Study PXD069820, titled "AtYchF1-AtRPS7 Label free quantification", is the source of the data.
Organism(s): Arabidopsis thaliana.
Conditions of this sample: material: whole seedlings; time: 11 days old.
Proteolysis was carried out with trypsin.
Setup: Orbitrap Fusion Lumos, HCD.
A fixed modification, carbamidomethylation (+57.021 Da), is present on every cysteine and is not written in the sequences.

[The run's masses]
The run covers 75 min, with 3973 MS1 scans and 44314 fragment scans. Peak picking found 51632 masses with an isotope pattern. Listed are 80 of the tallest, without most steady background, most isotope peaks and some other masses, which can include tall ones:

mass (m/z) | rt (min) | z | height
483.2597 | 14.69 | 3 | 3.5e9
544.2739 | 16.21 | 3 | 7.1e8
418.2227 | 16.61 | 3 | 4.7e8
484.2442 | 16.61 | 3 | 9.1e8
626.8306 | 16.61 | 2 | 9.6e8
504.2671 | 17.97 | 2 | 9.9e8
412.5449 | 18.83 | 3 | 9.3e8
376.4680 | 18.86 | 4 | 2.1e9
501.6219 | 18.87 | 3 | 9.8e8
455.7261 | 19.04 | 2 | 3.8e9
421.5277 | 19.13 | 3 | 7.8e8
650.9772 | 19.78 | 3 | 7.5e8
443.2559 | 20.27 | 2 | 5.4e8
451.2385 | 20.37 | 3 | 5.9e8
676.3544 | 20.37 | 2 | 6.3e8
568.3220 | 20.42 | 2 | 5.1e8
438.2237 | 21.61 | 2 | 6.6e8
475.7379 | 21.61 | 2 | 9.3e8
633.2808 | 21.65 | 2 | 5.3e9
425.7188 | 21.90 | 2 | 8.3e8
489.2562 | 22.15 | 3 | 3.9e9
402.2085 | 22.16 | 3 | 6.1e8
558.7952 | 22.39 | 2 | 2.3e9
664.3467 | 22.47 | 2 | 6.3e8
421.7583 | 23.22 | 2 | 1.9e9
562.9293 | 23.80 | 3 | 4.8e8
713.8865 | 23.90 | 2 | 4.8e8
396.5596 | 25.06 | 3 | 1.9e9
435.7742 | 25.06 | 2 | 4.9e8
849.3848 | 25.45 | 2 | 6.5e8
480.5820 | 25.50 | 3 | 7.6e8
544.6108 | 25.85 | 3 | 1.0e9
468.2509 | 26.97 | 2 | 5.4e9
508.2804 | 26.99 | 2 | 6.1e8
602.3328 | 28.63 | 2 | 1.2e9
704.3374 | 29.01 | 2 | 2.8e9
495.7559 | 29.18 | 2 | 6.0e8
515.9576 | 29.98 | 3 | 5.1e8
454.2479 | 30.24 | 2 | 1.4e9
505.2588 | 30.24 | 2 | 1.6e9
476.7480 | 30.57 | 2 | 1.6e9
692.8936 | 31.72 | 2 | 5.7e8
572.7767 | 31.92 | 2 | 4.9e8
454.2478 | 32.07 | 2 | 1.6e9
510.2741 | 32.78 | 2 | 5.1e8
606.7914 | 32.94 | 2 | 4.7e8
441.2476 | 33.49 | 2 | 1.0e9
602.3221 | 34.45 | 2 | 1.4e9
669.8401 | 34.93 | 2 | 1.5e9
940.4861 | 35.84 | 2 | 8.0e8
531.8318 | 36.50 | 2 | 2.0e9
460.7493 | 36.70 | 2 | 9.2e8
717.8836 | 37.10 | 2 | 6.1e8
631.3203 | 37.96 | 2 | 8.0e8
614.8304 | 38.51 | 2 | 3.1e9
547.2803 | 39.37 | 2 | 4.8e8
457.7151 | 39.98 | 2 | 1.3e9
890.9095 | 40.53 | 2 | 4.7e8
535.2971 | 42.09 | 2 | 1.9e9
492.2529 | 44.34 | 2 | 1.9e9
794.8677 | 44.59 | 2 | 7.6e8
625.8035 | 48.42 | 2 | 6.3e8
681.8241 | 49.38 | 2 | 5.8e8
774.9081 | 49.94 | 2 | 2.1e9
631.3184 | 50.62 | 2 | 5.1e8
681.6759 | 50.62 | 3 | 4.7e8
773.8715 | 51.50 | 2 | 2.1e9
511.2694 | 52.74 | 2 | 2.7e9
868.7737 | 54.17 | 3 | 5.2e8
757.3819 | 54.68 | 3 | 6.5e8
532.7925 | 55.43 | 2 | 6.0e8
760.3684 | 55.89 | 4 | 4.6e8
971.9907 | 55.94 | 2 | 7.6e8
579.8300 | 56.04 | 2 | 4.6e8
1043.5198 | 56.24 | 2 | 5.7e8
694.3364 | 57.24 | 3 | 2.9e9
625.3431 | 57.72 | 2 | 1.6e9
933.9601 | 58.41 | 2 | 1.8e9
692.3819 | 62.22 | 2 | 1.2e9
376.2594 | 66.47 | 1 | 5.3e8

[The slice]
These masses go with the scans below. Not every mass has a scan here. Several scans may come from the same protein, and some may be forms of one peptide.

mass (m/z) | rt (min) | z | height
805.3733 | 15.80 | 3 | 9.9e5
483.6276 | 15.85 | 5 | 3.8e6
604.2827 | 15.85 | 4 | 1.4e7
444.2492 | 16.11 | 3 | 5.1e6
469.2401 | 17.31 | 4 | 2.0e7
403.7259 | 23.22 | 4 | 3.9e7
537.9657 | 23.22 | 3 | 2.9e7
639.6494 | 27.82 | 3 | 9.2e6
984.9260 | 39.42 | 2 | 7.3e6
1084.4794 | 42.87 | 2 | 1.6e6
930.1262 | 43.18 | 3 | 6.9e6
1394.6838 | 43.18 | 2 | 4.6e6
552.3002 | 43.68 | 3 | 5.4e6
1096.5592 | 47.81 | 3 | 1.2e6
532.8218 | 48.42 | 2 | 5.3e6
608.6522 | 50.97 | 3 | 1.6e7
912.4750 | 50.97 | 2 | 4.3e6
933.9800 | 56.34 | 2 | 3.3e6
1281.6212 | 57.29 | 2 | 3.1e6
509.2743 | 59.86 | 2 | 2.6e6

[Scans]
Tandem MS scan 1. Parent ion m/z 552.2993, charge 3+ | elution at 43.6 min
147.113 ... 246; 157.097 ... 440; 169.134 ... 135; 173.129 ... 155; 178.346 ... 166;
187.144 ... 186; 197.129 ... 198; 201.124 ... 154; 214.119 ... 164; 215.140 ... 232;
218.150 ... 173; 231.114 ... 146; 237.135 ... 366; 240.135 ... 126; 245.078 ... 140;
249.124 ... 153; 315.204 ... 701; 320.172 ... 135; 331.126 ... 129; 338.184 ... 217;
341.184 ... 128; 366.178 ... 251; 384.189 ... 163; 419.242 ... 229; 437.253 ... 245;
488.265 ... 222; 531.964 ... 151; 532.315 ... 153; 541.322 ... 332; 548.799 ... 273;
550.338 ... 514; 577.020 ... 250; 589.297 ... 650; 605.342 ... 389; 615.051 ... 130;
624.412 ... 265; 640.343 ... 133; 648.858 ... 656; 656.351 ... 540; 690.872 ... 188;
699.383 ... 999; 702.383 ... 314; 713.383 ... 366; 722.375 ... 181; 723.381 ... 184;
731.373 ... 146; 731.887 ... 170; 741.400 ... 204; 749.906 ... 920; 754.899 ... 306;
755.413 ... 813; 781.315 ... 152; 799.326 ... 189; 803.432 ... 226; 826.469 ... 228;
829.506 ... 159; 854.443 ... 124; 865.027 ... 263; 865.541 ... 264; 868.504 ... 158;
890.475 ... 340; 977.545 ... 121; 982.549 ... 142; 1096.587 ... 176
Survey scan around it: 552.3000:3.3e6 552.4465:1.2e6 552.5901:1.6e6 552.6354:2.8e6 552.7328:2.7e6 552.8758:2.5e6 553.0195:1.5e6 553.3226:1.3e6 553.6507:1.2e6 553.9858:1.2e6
Putative IDs:
  [+43.0058]-LTTSLNNLVDTHRK (confidence 0.90)
Peak assignments: [(699.383, "y(12)++"), (749.906, "y(13)++"), (755.413, "y(6)"), (648.858, "y(11)++"), (656.351, "y(5)"), (157.097, "b(1)"), (605.342, "y(10)++"), (541.322, "y(4)"), (754.899, "b(13)++"), (548.799, "y(9)++"), (147.113, "y(1)"), (741.400, "y(13)-NH3++"), (690.872, "y(12)-NH3++"), (1096.587, "y(9)"), (868.504, "y(7)"), (173.129, "internal SL-CO"), (201.124, "internal SL"), (982.549, "y(8)"), (640.343, "y(11)-NH3++"), (341.184, "b(3)-H2O"), (240.135, "b(2)-H2O")]

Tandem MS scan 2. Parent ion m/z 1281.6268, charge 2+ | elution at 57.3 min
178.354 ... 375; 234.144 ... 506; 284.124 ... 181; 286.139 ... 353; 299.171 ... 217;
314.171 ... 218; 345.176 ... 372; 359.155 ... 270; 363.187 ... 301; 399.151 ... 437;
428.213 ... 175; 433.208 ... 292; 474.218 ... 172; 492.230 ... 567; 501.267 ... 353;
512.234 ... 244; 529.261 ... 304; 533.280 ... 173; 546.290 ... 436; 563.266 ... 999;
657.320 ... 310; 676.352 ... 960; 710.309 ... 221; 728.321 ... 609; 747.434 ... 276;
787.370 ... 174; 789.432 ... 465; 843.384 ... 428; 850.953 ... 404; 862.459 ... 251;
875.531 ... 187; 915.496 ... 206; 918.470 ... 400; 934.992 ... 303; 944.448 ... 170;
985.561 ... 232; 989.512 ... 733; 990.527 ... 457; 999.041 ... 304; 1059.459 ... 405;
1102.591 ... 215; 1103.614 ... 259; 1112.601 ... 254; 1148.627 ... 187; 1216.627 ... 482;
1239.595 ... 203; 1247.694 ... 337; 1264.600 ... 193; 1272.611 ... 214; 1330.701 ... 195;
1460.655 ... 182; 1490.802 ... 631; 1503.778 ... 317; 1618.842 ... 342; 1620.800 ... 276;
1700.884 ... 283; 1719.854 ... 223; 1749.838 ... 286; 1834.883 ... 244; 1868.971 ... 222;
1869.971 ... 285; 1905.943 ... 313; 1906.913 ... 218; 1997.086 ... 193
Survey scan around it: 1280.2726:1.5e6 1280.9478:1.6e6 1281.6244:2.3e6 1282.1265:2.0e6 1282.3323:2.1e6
Putative IDs:
  DKDGLQADTDSSINIAEILAEESK (confidence 0.99)
Peak assignments: [(563.266, "y(5)"), (676.352, "y(6)"), (989.512, "y(9)"), (492.230, "y(4)"), (234.144, "y(2)"), (1216.627, "y(11)"), (789.432, "y(7)"), (399.151, "b(4)-NH3"), (843.384, "b(8)"), (1059.459, "b(10)"), (918.470, "y(8)"), (345.176, "y(3)-H2O"), (501.267, "a(5)"), (286.139, "internal DGL"), (1503.778, "y(14)"), (1905.943, "y(18)"), (657.320, "b(6)"), (529.261, "b(5)"), (363.187, "y(3)"), (359.155, "b(3)"), (512.234, "b(5)-NH3"), (1834.883, "y(17)"), (1719.854, "y(16)"), (314.171, "internal IAE"), (299.171, "internal GLQ"), (1102.591, "y(10)"), (1272.611, "p-H2O++"), (1460.655, "b(14)"), (428.213, "internal LQAD"), (787.370, "b(15)++"), (474.218, "y(4)-H2O")]
Further peaks fit a co-eluting peptide: GVVATTDAVEGCTGVNVAVMVGGFPR (2+), giving y(5) 533.280, y(8) 862.459, y(16) 1620.800, y(17) 1749.838

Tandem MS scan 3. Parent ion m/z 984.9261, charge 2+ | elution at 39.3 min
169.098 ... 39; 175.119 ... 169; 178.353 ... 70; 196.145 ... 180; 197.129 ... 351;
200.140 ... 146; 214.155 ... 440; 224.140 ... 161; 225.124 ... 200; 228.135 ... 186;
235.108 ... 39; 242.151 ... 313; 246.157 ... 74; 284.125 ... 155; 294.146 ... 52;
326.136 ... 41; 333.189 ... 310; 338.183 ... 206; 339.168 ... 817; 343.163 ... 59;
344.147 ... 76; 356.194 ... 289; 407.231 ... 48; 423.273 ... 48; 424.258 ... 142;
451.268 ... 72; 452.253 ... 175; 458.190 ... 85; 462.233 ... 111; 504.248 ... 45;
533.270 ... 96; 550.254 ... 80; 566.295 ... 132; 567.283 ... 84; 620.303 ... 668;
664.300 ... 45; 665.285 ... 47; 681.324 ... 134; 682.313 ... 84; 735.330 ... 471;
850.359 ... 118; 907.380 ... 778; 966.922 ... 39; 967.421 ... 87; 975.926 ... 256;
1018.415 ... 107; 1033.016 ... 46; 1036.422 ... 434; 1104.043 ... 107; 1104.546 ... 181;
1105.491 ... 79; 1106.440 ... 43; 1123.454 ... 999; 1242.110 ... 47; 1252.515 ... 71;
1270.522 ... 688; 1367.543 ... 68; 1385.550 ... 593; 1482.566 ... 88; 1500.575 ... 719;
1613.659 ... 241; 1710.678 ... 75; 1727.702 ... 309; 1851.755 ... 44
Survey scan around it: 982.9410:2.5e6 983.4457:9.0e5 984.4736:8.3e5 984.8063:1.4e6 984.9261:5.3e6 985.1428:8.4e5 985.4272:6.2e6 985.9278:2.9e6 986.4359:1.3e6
Putative IDs:
  QLNLDDFSEGDDSAESAR (confidence 0.99)
Peak assignments: [(1123.454, "y(11)"), (339.168, "b(3)-NH3"), (907.380, "y(9)"), (1500.575, "y(14)"), (1270.522, "y(12)"), (620.303, "y(6)"), (1385.550, "y(13)"), (735.330, "y(7)"), (214.155, "a(2)"), (1036.422, "y(10)"), (242.151, "b(2)"), (333.189, "y(3)"), (1727.702, "y(16)"), (356.194, "b(3)"), (975.926, "p-H2O++"), (1613.659, "y(15)"), (338.183, "b(3)-H2O"), (225.124, "b(2)-NH3"), (228.135, "internal LN"), (452.253, "b(4)-NH3"), (175.119, "y(1)"), (224.140, "b(2)-H2O"), (200.140, "internal LN-CO"), (681.324, "b(6)-H2O"), (566.295, "b(5)-H2O"), (850.359, "y(8)"), (462.233, "y(4)"), (1018.415, "y(10)-H2O"), (533.270, "y(5)"), (1482.566, "y(14)-H2O"), (458.190, "internal NLDD"), (567.283, "b(5)-NH3"), (682.313, "b(6)-NH3"), (344.147, "internal LDD"), (1710.678, "y(16)-NH3"), (246.157, "y(2)"), (451.268, "b(4)-H2O"), (1252.515, "y(12)-H2O"), (1367.543, "y(13)-H2O"), (343.163, "internal NLD"), (235.108, "internal FS")]

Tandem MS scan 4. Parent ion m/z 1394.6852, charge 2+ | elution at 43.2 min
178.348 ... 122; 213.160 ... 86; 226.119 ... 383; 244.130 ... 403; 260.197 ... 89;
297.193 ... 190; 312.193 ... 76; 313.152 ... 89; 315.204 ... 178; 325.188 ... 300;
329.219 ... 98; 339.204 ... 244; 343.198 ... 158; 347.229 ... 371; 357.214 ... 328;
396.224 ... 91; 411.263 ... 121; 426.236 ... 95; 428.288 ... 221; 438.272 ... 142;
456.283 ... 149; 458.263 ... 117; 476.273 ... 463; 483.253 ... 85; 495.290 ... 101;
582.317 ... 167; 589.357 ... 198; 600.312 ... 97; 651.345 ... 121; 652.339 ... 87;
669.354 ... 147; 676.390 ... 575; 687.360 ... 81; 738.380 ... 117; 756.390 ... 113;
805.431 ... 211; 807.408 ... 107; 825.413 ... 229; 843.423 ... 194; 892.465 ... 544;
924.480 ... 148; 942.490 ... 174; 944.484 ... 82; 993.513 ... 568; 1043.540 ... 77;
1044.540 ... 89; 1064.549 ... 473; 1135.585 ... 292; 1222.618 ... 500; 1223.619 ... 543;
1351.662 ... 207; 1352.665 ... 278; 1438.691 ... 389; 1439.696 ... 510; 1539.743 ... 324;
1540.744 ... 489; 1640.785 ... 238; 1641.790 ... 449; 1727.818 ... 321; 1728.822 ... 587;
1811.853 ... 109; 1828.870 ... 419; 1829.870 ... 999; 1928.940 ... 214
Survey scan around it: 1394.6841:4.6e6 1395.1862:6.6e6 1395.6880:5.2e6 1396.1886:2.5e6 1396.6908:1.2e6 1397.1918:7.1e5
Putative IDs:
  VGSVLGSSSSVTSTTSESAATSESIESLK (confidence 0.99)
Peak assignments: [(1728.822, "y(17) isotope"), (676.390, "y(6)"), (993.513, "y(9)"), (892.465, "y(8)"), (1223.619, "y(12) isotope"), (1439.696, "y(14) isotope"), (1222.618, "y(12)"), (1540.744, "y(15) isotope"), (1064.549, "y(10)"), (476.273, "y(4)"), (1641.790, "y(16) isotope"), (1828.870, "y(18)"), (244.130, "b(3)"), (1438.691, "y(14)"), (226.119, "b(3)-H2O"), (347.229, "y(3)"), (357.214, "internal GSVL"), (1539.743, "y(15)"), (1727.818, "y(17)"), (325.188, "b(4)-H2O"), (1135.585, "y(11)"), (1352.665, "y(13) isotope"), (1640.785, "y(16)"), (428.288, "a(5)"), (805.431, "y(7)"), (1351.662, "y(13)"), (589.357, "y(5)"), (843.423, "b(10)-H2O"), (315.204, "a(4)"), (942.490, "b(11)-H2O"), (343.198, "b(4)"), (456.283, "b(5)"), (669.354, "b(8)-H2O"), (438.272, "b(5)-H2O"), (458.263, "y(4)-H2O"), (756.390, "b(9)-H2O"), (1811.853, "y(18)-NH3"), (495.290, "b(6)-H2O"), (329.219, "y(3)-H2O"), (260.197, "y(2)"), (1044.540, "b(12)-H2O isotope"), (213.160, "internal VL"), (1043.540, "b(12)-H2O")]

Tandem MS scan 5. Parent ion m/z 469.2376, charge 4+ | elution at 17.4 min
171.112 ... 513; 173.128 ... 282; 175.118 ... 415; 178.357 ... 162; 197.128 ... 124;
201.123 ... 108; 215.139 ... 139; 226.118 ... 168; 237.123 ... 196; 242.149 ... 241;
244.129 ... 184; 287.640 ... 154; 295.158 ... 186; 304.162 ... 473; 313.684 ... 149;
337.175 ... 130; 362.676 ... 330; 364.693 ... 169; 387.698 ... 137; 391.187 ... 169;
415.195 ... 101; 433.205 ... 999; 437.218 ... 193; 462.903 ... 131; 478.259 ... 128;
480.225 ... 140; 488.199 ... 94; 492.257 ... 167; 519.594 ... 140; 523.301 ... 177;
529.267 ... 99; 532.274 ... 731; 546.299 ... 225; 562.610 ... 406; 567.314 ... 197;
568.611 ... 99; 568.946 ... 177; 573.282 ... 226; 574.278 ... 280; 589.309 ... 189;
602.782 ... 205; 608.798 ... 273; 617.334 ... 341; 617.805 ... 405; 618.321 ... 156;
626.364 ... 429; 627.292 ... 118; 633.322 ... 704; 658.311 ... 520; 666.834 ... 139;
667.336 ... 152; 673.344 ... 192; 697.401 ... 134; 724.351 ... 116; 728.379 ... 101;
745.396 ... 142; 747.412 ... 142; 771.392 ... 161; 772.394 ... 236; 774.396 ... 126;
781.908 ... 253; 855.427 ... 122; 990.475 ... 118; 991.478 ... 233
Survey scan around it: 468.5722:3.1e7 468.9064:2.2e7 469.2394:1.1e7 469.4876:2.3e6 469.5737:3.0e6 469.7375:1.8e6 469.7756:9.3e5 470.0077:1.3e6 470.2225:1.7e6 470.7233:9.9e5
Putative IDs:
  GLEELKNESEQAENKR (confidence 0.90)
Peak assignments: [(658.311, "y(11)-NH3++"), (171.112, "b(2)"), (175.118, "y(1)"), (617.334, "y(5)"), (546.299, "y(4)"), (602.782, "y(10)++"), (568.946, "y(14)+++ isotope"), (364.693, "y(6)-NH3++"), (667.336, "y(11)++ isotope"), (745.396, "y(6)"), (666.834, "y(11)++"), (568.611, "y(14)+++"), (529.267, "y(4)-NH3")]
Further peaks fit a co-eluting peptide: AVDKDELTVEER (3+), giving y(2) 304.162, y(3) 433.205, y(4) 532.274, y(5) 633.322, b(7) 771.392, y(8) 990.475

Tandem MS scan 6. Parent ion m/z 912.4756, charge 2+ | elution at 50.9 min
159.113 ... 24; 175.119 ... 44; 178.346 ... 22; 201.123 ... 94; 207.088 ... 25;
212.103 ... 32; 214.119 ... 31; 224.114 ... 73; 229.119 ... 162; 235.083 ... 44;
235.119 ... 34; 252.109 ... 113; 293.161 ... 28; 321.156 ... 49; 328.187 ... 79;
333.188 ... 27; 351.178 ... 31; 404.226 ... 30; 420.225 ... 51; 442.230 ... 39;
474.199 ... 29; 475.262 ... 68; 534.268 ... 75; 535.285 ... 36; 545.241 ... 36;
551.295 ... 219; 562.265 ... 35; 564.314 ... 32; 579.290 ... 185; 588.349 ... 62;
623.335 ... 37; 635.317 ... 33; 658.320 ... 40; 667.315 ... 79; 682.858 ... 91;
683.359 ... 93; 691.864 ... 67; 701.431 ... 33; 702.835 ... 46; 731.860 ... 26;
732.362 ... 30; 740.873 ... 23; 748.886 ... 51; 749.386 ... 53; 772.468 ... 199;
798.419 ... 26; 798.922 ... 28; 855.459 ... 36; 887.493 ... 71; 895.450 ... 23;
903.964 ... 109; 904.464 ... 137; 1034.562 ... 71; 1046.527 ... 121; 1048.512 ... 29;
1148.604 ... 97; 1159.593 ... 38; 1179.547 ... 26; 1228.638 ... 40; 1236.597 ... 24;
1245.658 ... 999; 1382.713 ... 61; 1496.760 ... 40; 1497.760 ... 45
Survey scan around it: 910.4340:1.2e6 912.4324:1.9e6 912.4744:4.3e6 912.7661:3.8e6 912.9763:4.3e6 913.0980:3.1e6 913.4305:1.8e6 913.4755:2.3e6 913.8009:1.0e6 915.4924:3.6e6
Putative IDs:
  DLVNHPNFDAIIAAGTR (confidence 0.99)
Peak assignments: [(1245.658, "y(12)"), (551.295, "a(5)"), (772.468, "y(8)"), (579.290, "b(5)"), (229.119, "b(2)"), (904.464, "p-NH3++ isotope"), (252.109, "internal NH"), (903.964, "p-NH3++"), (1148.604, "y(11)"), (201.123, "a(2)"), (683.359, "y(13)-H2O++ isotope"), (682.858, "y(13)-H2O++"), (328.187, "b(3)"), (224.114, "internal NH-CO"), (1034.562, "y(10)"), (887.493, "y(9)"), (475.262, "y(5)"), (691.864, "y(13)++"), (588.349, "y(6)"), (1382.713, "y(13)"), (749.386, "y(14)++ isotope"), (748.886, "y(14)++"), (1497.760, "y(14) isotope"), (175.119, "y(1)"), (1228.638, "y(12)-NH3"), (658.320, "internal PNFDAI"), (1496.760, "y(14)"), (442.230, "b(4)"), (623.335, "y(12)++"), (562.265, "b(10)++"), (235.119, "internal HP"), (701.431, "y(7)"), (212.103, "internal PN"), (351.178, "internal VNH"), (214.119, "internal VN"), (404.226, "y(4)"), (474.199, "internal PNFD"), (798.922, "y(15)++ isotope"), (333.188, "y(3)"), (798.419, "y(15)++"), (1236.597, "b(11)")]

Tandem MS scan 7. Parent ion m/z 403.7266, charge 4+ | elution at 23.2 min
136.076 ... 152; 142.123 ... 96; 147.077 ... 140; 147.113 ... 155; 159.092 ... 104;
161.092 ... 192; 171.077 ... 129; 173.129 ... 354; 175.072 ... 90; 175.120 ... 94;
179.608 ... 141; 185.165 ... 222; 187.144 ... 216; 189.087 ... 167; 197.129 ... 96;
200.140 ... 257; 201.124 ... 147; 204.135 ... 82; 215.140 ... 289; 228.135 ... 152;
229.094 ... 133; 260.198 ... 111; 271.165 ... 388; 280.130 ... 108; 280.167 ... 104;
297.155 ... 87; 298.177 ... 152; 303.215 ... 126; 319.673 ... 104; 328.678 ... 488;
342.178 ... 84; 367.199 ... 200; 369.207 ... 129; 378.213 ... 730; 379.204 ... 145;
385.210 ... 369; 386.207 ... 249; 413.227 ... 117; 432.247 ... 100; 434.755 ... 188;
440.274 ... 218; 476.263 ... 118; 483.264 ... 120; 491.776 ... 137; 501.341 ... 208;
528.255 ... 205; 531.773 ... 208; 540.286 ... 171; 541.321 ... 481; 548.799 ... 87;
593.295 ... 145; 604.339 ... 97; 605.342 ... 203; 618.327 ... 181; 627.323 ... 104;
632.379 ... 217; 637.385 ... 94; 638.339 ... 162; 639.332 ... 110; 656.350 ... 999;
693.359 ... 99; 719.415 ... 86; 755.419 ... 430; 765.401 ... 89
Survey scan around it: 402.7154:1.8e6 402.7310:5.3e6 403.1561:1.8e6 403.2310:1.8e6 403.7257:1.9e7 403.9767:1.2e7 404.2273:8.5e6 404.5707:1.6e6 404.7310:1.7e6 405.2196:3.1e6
Compared with scan 1, the neutral mass is about 43.00 Da lighter. The peaks in common include that scan's y(1), y(4), y(5), y(6), y(9)++ and y(10)++.
Putative IDs:
  LTTSLNNLVDTHRK (confidence 0.99)
Peak assignments: [(656.350, "y(5)"), (378.213, "y(6)++"), (328.678, "y(5)++"), (541.321, "y(4)"), (755.419, "y(6)"), (271.165, "y(4)++"), (385.210, "b(4)-H2O"), (173.129, "internal SL-CO"), (215.140, "b(2)"), (200.140, "internal LN-CO"), (440.274, "y(3)"), (187.144, "a(2)"), (605.342, "y(10)++"), (161.092, "internal TS-CO"), (434.755, "y(7)++"), (540.286, "y(9)-NH3++"), (189.087, "internal TS"), (638.339, "y(5)-H2O"), (147.113, "y(1)"), (298.177, "b(3)-H2O"), (228.135, "internal LN"), (201.124, "internal SL"), (491.776, "y(8)++"), (229.094, "internal NN"), (171.077, "internal TS-H2O"), (369.207, "y(6)-H2O++"), (303.215, "y(2)"), (483.264, "y(8)-NH3++"), (319.673, "y(5)-H2O++"), (197.129, "b(2)-H2O"), (548.799, "y(9)++"), (342.178, "internal LNN")]

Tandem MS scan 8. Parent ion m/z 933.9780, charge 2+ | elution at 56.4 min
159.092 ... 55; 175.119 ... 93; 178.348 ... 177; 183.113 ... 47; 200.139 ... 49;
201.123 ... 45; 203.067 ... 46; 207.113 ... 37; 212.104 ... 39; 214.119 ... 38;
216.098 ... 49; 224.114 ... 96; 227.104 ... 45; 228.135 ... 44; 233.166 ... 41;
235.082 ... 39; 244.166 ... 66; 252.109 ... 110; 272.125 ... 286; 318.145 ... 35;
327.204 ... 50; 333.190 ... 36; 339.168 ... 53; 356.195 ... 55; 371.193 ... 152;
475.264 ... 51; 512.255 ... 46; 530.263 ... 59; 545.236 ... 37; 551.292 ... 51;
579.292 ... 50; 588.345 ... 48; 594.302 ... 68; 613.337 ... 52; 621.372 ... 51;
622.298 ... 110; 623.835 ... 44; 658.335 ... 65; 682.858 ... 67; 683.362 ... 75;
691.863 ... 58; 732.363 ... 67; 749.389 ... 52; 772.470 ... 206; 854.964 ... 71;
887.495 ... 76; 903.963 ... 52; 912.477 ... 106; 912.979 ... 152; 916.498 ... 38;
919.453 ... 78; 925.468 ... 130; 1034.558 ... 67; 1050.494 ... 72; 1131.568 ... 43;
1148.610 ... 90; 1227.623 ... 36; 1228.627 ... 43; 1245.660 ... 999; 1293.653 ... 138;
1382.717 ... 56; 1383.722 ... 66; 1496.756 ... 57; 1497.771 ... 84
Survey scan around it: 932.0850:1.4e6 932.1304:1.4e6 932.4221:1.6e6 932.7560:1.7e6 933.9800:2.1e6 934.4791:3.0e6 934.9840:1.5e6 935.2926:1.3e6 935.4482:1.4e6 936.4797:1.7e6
Relative to scan 6, the neutral mass is about 43.00 Da heavier. Recurring here: that scan's y(8), y(9), y(10), y(11), y(12), y(13), y(13)++ and y(14). Shifted by that mass: scan 6's b(2) to 272.125, b(3) to 371.193, b(5) to 622.298.
Putative IDs:
  [+43.0058]-DLVNHPNFDAIIAAGTR (confidence 0.85)
  something unlisted (confidence 0.15)
Peak assignments: [(1245.660, "y(12)"), (272.125, "b(2)"), (772.470, "y(8)"), (371.193, "b(3)"), (925.468, "p-NH3++"), (252.109, "internal NH"), (622.298, "b(5)"), (224.114, "internal NH-CO"), (175.119, "y(1)"), (1148.610, "y(11)"), (1497.771, "y(14) isotope"), (887.495, "y(9)"), (683.362, "y(13)-H2O++ isotope"), (854.964, "y(16)++"), (594.302, "a(5)"), (682.858, "y(13)-H2O++"), (1034.558, "y(10)"), (732.363, "b(13)++"), (1383.722, "y(13) isotope"), (691.863, "y(13)++"), (1496.756, "y(14)"), (1382.717, "y(13)"), (475.264, "y(5)"), (327.204, "internal LVN"), (588.345, "y(6)"), (1131.568, "y(11)-NH3"), (1228.627, "y(12)-NH3"), (212.104, "internal PN"), (214.119, "internal VN"), (545.236, "internal PNFDA"), (333.190, "y(3)")]

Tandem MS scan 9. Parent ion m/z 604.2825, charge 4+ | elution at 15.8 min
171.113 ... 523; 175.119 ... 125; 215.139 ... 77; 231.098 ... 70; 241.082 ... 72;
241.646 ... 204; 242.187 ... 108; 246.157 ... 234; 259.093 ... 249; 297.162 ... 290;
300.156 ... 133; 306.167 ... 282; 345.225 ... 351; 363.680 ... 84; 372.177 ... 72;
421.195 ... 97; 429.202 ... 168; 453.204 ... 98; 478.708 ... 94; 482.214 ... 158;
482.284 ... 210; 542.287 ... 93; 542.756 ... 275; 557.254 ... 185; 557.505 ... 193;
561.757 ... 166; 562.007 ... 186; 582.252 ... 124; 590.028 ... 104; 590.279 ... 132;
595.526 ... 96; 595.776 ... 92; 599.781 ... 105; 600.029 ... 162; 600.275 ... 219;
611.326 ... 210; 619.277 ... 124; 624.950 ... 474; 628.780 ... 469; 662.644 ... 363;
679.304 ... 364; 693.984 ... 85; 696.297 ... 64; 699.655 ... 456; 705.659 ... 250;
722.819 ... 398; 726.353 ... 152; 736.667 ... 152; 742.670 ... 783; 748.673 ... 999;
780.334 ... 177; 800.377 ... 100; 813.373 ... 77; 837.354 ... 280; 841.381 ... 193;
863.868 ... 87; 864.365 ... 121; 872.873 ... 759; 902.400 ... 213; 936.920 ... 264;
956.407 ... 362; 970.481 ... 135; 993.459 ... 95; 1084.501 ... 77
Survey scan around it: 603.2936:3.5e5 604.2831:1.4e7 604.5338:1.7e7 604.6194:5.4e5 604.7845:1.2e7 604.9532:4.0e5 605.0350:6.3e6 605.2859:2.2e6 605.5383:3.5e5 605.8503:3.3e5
Putative IDs:
  GLEELKANDSTGDKDDDEHVAR (confidence 0.99)
Peak assignments: [(748.673, "y(20)+++"), (872.873, "y(16)++"), (171.113, "b(2)"), (624.950, "y(17)+++"), (628.780, "y(11)++"), (722.819, "y(13)++"), (679.304, "y(12)++"), (662.644, "y(18)+++"), (956.407, "y(8)"), (345.225, "y(3)"), (297.162, "y(5)-H2O++"), (306.167, "y(5)++"), (837.354, "y(15)++"), (542.756, "y(9)++"), (936.920, "y(17)++"), (705.659, "y(19)+++"), (259.093, "internal EE"), (246.157, "y(2)"), (600.275, "y(10)++"), (902.400, "b(17)++"), (482.284, "y(4)"), (611.326, "y(5)"), (241.646, "y(4)++"), (841.381, "y(7)"), (562.007, "y(20)++++ isotope"), (780.334, "y(14)++"), (429.202, "b(4)"), (561.757, "y(20)++++"), (600.029, "p-NH3++++"), (482.214, "y(13)+++"), (726.353, "y(6)"), (970.481, "b(9)"), (300.156, "b(3)"), (590.279, "y(21)++++ isotope"), (175.119, "y(1)"), (582.252, "y(16)+++"), (864.365, "y(16)-NH3++"), (242.187, "internal LK"), (599.781, "p-H2O++++"), (590.028, "y(21)++++"), (453.204, "y(12)+++"), (421.195, "y(7)++"), (993.459, "y(18)++"), (478.708, "y(8)++"), (542.287, "b(5)"), (863.868, "y(16)-H2O++"), (363.680, "y(6)++"), (1084.501, "y(9)"), (241.082, "internal EE-H2O"), (372.177, "internal LEE"), (231.098, "internal EE-CO")]

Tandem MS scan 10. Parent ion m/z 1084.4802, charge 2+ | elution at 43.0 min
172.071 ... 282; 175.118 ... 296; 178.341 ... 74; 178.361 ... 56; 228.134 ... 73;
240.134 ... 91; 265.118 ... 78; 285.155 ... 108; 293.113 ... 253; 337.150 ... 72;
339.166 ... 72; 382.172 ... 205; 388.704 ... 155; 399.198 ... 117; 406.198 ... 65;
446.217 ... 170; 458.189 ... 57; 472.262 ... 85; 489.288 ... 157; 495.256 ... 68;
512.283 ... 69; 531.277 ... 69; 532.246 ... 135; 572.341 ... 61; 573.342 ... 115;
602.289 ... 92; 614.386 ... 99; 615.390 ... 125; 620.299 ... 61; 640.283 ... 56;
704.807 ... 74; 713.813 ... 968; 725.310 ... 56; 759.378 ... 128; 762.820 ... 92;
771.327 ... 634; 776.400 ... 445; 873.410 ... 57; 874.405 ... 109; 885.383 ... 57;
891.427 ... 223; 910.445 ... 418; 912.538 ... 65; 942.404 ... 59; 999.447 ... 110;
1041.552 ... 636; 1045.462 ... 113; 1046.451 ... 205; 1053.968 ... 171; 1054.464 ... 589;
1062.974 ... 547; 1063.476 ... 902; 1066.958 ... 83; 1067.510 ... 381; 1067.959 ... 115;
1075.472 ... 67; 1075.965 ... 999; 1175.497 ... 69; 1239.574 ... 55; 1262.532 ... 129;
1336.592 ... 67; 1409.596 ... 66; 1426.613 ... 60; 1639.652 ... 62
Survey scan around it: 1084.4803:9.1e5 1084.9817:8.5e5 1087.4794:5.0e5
Putative IDs:
  [+43.0058]-QLNLDDFSEGDDSAESARR (confidence 0.80)
  something unlisted (confidence 0.20)
Peak assignments: [(1075.965, "p-NH3++"), (713.813, "y(13)++"), (1063.476, "y(10)"), (771.327, "y(14)++"), (776.400, "y(7)"), (175.118, "y(1)"), (172.071, "b(1)"), (891.427, "y(8)"), (382.172, "b(3)-NH3"), (1046.451, "y(10)-NH3"), (489.288, "y(4)"), (532.246, "y(10)++"), (1262.532, "y(12)-NH3"), (759.378, "y(7)-NH3"), (399.198, "b(3)"), (1045.462, "y(10)-H2O"), (874.405, "y(8)-NH3"), (285.155, "b(2)"), (762.820, "y(14)-NH3++"), (472.262, "y(4)-NH3"), (704.807, "y(13)-H2O++"), (228.134, "internal LN"), (1175.497, "y(11)-NH3"), (512.283, "b(4)"), (495.256, "b(4)-NH3"), (1075.472, "p-H2O++"), (1409.596, "y(13)-NH3"), (1639.652, "y(15)-NH3"), (1426.613, "y(13)"), (942.404, "y(17)++"), (885.383, "y(16)++"), (458.189, "internal NLDD"), (873.410, "y(8)-H2O"), (725.310, "b(6)-NH3"), (640.283, "y(12)++")]

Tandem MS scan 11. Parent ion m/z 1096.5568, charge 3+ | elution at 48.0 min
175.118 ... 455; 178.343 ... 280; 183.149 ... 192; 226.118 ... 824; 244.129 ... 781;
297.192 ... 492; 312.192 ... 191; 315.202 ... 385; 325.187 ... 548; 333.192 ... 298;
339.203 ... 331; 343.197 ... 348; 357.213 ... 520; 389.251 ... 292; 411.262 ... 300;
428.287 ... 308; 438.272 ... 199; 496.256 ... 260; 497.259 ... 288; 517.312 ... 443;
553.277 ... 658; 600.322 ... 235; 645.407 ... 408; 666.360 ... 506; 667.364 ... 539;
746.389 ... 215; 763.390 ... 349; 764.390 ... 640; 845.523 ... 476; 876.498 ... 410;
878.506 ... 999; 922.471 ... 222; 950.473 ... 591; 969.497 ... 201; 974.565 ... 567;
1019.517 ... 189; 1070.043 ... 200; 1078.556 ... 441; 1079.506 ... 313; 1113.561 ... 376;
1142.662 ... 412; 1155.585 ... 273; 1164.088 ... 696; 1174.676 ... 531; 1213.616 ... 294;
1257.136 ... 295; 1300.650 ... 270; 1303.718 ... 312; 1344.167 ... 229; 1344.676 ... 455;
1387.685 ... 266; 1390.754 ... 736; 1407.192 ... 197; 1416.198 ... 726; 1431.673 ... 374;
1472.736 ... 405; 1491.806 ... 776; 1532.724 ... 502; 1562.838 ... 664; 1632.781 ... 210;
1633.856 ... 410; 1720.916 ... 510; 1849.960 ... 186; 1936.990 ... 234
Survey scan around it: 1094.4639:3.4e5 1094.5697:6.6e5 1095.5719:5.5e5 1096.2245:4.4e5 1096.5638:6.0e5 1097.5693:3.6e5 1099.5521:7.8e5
Putative IDs:
  VGSVLGSSSSVTSTTSESAATSESIESLKQTLR at M+1 (confidence 0.99)
Peak assignments: [(226.118, "b(3)-H2O"), (244.129, "b(3)"), (1491.806, "y(13)"), (1390.754, "y(12)"), (1416.198, "y(28)++"), (1164.088, "y(22)++"), (1562.838, "y(14)"), (974.565, "y(8)"), (325.187, "b(4)-H2O"), (1174.676, "y(10)"), (357.213, "internal GSVL"), (1720.916, "y(16)"), (845.523, "y(7)"), (175.118, "y(1)"), (1344.676, "y(26)++ isotope"), (517.312, "y(4)"), (645.407, "y(5)"), (1472.736, "y(29)++"), (315.202, "a(4)"), (1113.561, "y(21)++"), (343.197, "b(4)"), (1303.718, "y(11)"), (1257.136, "y(24)++"), (1213.616, "y(23)++"), (389.251, "y(3)"), (1155.585, "y(22)-NH3++"), (1300.650, "y(25)++"), (1387.685, "y(27)++"), (1936.990, "y(18)"), (1344.167, "y(26)++"), (1070.043, "y(20)++"), (438.272, "b(5)-H2O"), (1407.192, "y(28)-H2O++"), (1019.517, "y(19)++"), (1849.960, "y(17)")]

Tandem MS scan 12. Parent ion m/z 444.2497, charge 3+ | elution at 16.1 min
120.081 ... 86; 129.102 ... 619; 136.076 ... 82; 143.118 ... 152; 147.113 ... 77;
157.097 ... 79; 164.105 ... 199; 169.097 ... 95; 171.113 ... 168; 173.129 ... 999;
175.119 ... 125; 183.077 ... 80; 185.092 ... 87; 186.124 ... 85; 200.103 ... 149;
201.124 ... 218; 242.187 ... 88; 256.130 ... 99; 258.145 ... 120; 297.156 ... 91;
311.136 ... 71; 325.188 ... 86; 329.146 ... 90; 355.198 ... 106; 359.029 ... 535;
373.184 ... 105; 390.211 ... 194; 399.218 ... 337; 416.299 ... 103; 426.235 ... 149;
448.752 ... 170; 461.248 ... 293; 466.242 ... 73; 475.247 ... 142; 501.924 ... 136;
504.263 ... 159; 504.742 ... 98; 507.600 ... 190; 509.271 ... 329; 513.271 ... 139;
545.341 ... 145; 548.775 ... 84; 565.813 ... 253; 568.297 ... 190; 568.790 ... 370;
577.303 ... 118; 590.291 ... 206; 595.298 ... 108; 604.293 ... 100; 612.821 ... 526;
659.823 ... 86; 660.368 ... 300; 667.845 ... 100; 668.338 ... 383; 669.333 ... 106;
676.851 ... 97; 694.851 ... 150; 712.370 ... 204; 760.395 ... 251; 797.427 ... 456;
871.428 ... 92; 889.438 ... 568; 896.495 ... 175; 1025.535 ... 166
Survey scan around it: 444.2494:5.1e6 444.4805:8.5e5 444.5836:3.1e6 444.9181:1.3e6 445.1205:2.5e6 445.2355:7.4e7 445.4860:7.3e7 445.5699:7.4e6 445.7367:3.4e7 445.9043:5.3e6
Putative IDs:
  TVIKEGLEASQR (confidence 0.99)
Peak assignments: [(173.129, "a(2)"), (889.438, "y(8)"), (509.271, "y(9)++"), (461.248, "y(4)"), (565.813, "y(10)++"), (760.395, "y(7)"), (201.124, "b(2)"), (590.291, "y(5)"), (390.211, "y(3)"), (175.119, "y(1)"), (373.184, "y(3)-NH3"), (871.428, "y(8)-H2O")]
Further peaks fit a co-eluting peptide: VASPAQAQEVHDELRK (4+), giving y(1) 147.113, b(2) 171.113, b(3) 258.145, b(4) 355.198, y(3) 416.299, b(5) 426.235, y(4) 545.341, y(5) 660.368, y(6) 797.427, y(7) 896.495, y(8) 1025.535

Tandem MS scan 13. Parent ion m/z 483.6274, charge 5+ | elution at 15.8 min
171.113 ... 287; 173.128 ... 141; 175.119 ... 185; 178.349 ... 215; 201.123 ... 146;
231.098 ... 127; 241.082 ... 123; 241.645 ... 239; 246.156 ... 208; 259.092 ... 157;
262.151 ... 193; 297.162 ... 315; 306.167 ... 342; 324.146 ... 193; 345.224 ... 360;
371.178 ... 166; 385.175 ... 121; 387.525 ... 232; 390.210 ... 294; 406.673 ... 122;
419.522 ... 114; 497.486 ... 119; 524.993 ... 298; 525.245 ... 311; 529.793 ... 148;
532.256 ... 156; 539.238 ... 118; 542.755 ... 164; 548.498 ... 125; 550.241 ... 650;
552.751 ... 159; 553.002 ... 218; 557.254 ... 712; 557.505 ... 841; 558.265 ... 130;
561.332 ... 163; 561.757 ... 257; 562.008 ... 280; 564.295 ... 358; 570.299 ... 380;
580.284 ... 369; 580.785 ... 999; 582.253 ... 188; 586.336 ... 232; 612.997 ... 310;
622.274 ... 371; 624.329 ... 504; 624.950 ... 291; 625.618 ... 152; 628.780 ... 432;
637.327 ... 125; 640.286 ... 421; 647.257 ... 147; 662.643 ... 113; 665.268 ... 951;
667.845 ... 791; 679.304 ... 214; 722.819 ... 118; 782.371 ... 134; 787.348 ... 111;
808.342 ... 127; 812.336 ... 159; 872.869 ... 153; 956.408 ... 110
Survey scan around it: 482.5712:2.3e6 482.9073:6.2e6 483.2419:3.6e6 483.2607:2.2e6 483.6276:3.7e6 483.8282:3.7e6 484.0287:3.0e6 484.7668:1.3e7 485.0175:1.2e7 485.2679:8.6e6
Same neutral mass as scan 9, in a different charge state and at about the same time. Recurring here: that scan's y(9)++, y(11)++, y(12)++, y(13)++, y(16)++, y(16)+++, y(17)+++ and y(18)+++.
Putative IDs:
  GLEELKANDSTGDKDDDEHVAR (confidence 0.99)
Peak assignments: [(628.780, "y(11)++"), (345.224, "y(3)"), (306.167, "y(5)++"), (297.162, "y(5)-H2O++"), (525.245, "b(15)+++"), (624.950, "y(17)+++"), (171.113, "b(2)"), (241.645, "y(4)++"), (679.304, "y(12)++"), (246.156, "y(2)"), (582.253, "y(16)+++"), (175.119, "y(1)"), (542.755, "y(9)++"), (872.869, "y(16)++"), (722.819, "y(13)++"), (419.522, "y(11)+++"), (662.643, "y(18)+++"), (956.408, "y(8)")]

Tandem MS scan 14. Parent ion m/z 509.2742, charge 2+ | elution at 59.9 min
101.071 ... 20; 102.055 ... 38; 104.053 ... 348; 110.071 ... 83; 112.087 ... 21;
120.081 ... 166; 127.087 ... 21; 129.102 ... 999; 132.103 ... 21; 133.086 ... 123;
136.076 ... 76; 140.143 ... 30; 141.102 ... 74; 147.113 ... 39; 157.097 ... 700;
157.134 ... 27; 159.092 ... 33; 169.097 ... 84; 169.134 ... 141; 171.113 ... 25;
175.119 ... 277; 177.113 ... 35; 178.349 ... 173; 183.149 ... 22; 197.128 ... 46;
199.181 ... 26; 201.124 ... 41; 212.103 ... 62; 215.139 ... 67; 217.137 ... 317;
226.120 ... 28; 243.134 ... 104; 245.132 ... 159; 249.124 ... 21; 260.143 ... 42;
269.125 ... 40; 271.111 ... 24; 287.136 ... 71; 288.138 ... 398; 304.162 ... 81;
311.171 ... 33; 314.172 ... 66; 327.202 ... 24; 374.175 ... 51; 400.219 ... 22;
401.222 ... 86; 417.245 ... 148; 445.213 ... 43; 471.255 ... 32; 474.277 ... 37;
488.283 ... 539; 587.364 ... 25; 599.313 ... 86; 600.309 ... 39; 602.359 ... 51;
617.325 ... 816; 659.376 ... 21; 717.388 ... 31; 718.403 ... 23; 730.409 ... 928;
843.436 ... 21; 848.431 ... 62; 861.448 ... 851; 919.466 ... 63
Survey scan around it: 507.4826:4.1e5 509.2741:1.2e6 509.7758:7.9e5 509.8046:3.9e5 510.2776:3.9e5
Putative IDs:
  [+43.0058]-IMLEAIER (confidence 0.90)
Peak assignments: [(129.102, "a(1)"), (730.409, "y(6)"), (861.448, "y(7)"), (617.325, "y(5)"), (157.097, "b(1)"), (488.283, "y(4)"), (288.138, "b(2)"), (104.053, "immonium M"), (217.137, "internal ML-CO"), (175.119, "y(1)"), (245.132, "internal ML"), (417.245, "y(3)"), (243.134, "internal LE"), (401.222, "b(3)"), (599.313, "y(5)-H2O"), (304.162, "y(2)"), (287.136, "y(2)-NH3"), (215.139, "internal LE-CO"), (314.172, "internal LEA"), (374.175, "internal MLE"), (445.213, "internal MLEA"), (260.143, "a(2)"), (102.055, "immonium E"), (471.255, "y(4)-NH3"), (400.219, "y(3)-NH3"), (112.087, "immonium R-NH3"), (843.436, "b(7)")]

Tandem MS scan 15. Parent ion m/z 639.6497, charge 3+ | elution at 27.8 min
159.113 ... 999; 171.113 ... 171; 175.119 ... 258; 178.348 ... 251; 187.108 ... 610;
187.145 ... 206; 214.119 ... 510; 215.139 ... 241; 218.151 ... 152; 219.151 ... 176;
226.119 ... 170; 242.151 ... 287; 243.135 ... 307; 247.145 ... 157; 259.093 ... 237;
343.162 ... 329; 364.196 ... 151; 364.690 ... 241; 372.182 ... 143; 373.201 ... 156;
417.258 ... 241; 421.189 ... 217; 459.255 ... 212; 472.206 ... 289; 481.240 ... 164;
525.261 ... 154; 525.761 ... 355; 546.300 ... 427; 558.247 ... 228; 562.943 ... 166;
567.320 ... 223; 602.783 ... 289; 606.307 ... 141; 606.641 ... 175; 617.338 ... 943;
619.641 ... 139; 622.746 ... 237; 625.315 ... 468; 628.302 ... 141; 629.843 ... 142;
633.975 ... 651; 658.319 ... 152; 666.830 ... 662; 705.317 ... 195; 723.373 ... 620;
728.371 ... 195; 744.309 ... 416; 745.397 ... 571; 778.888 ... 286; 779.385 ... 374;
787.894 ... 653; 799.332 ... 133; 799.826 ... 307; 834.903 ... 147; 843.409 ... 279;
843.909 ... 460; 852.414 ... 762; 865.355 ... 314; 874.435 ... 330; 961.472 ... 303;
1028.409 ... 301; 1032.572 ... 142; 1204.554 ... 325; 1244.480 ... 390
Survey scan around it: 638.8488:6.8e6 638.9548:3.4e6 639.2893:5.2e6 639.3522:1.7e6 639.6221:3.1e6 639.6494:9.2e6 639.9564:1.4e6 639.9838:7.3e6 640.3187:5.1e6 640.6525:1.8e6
Relative to scan 5, this peptide measures about 43.01 Da heavier. The peaks in common include scan 5's y(1), y(4), y(5), y(6), y(10)++ and y(11)++. Shifted by that mass: scan 5's b(2) to 214.119.
Putative IDs:
  [+43.0058]-GLEELKNESEQAENKR (confidence 0.85)
  something unlisted (confidence 0.15)
Peak assignments: [(617.338, "y(5)"), (852.414, "y(14)++"), (666.830, "y(11)++"), (787.894, "y(13)++"), (633.975, "p-NH3+++"), (723.373, "y(12)++"), (745.397, "y(6)"), (214.119, "b(2)"), (843.909, "y(14)-NH3++"), (546.300, "y(4)"), (779.385, "y(13)-NH3++"), (874.435, "y(7)"), (343.162, "b(3)"), (1204.554, "y(10)"), (243.135, "internal LE"), (961.472, "y(8)"), (472.206, "b(4)"), (602.783, "y(10)++"), (778.888, "y(13)-H2O++"), (843.409, "y(14)-H2O++"), (175.119, "y(1)"), (215.139, "internal LE-CO"), (417.258, "y(3)"), (364.690, "y(6)-NH3++"), (259.093, "internal EE"), (728.371, "y(6)-NH3"), (606.641, "y(15)+++ isotope"), (481.240, "y(8)++"), (373.201, "y(6)++"), (658.319, "y(11)-NH3++"), (364.196, "y(6)-H2O++"), (606.307, "y(15)+++")]

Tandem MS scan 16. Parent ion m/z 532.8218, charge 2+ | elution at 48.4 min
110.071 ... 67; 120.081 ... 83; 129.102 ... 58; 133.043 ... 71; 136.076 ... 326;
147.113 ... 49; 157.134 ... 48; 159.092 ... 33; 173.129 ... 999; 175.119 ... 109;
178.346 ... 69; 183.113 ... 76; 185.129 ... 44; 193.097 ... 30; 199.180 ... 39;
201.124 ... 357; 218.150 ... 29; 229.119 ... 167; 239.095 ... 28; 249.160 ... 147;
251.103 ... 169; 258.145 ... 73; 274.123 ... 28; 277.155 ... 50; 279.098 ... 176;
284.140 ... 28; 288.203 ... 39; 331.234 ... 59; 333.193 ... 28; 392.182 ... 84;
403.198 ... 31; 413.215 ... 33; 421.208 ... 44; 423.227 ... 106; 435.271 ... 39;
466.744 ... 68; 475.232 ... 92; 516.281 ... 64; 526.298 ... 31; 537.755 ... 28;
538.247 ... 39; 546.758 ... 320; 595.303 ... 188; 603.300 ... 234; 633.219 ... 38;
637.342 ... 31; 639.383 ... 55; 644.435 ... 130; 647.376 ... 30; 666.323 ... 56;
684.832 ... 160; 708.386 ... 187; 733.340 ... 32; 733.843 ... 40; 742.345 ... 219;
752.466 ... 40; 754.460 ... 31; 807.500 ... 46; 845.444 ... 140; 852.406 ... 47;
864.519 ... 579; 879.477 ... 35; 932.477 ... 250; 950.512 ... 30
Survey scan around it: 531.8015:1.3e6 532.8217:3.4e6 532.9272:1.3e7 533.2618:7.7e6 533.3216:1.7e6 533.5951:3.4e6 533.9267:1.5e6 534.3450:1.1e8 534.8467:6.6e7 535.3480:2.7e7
Putative IDs:
  SIGYISLLAK (confidence 0.99)
Peak assignments: [(173.129, "a(2)"), (864.519, "y(8)"), (201.124, "b(2)"), (136.076, "immonium Y"), (249.160, "internal YI-CO"), (644.435, "y(6)"), (183.113, "b(2)-H2O"), (258.145, "b(3)"), (516.281, "b(5)-H2O"), (331.234, "y(3)"), (129.102, "y(1)-H2O"), (277.155, "internal YI"), (147.113, "y(1)"), (157.134, "internal LA-CO"), (807.500, "y(7)"), (421.208, "b(4)"), (185.129, "internal LA"), (403.198, "b(4)-H2O"), (218.150, "y(2)")]

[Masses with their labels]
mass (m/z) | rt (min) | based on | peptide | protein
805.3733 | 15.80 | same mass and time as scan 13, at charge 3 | GLEELKANDSTGDKDDDEHVAR | NAI2
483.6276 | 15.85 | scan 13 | GLEELKANDSTGDKDDDEHVAR | NAI2
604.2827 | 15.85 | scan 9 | GLEELKANDSTGDKDDDEHVAR | NAI2
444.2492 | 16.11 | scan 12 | TVIKEGLEASQR | NAI2
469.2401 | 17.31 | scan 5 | GLEELKNESEQAENKR | NAI2
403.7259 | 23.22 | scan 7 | LTTSLNNLVDTHRK | NAI2
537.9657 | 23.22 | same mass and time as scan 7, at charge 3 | LTTSLNNLVDTHRK | NAI2
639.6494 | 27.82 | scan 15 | [+43.0058]-GLEELKNESEQAENKR | NAI2
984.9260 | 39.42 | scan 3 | QLNLDDFSEGDDSAESAR | NAI2
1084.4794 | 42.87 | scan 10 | [+43.0058]-QLNLDDFSEGDDSAESARR (uncertain) | NAI2, if the peptide is right
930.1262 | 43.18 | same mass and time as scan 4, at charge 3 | VGSVLGSSSSVTSTTSESAATSESIESLK | NAI2
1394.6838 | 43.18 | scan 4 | VGSVLGSSSSVTSTTSESAATSESIESLK | NAI2
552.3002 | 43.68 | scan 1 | [+43.0058]-LTTSLNNLVDTHRK | NAI2
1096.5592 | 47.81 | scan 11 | VGSVLGSSSSVTSTTSESAATSESIESLKQTLR at M+1 | NAI2
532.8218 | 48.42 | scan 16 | SIGYISLLAK | NAI2
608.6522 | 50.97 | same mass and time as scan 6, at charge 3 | DLVNHPNFDAIIAAGTR | NAI2
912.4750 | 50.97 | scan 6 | DLVNHPNFDAIIAAGTR | NAI2
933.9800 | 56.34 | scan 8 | [+43.0058]-DLVNHPNFDAIIAAGTR | NAI2
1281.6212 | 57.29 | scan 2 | DKDGLQADTDSSINIAEILAEESK | NAI2
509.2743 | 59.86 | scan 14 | [+43.0058]-IMLEAIER | NAI2

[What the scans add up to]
- Scans 1, 2, 3, 4, 5, 6, 7, 8, 9, 11, 12, 13, 14, 15 and 16: 11 peptides of TSA1-like protein (NAI2, Q9LSB4). These scans cover residues 360-377, 395-416, 419-426, 434-449, 512-535, 544-557, 563-595, 604-620, 628-637 and 640-651 of its 772 residues. Scan 10 may belong here too.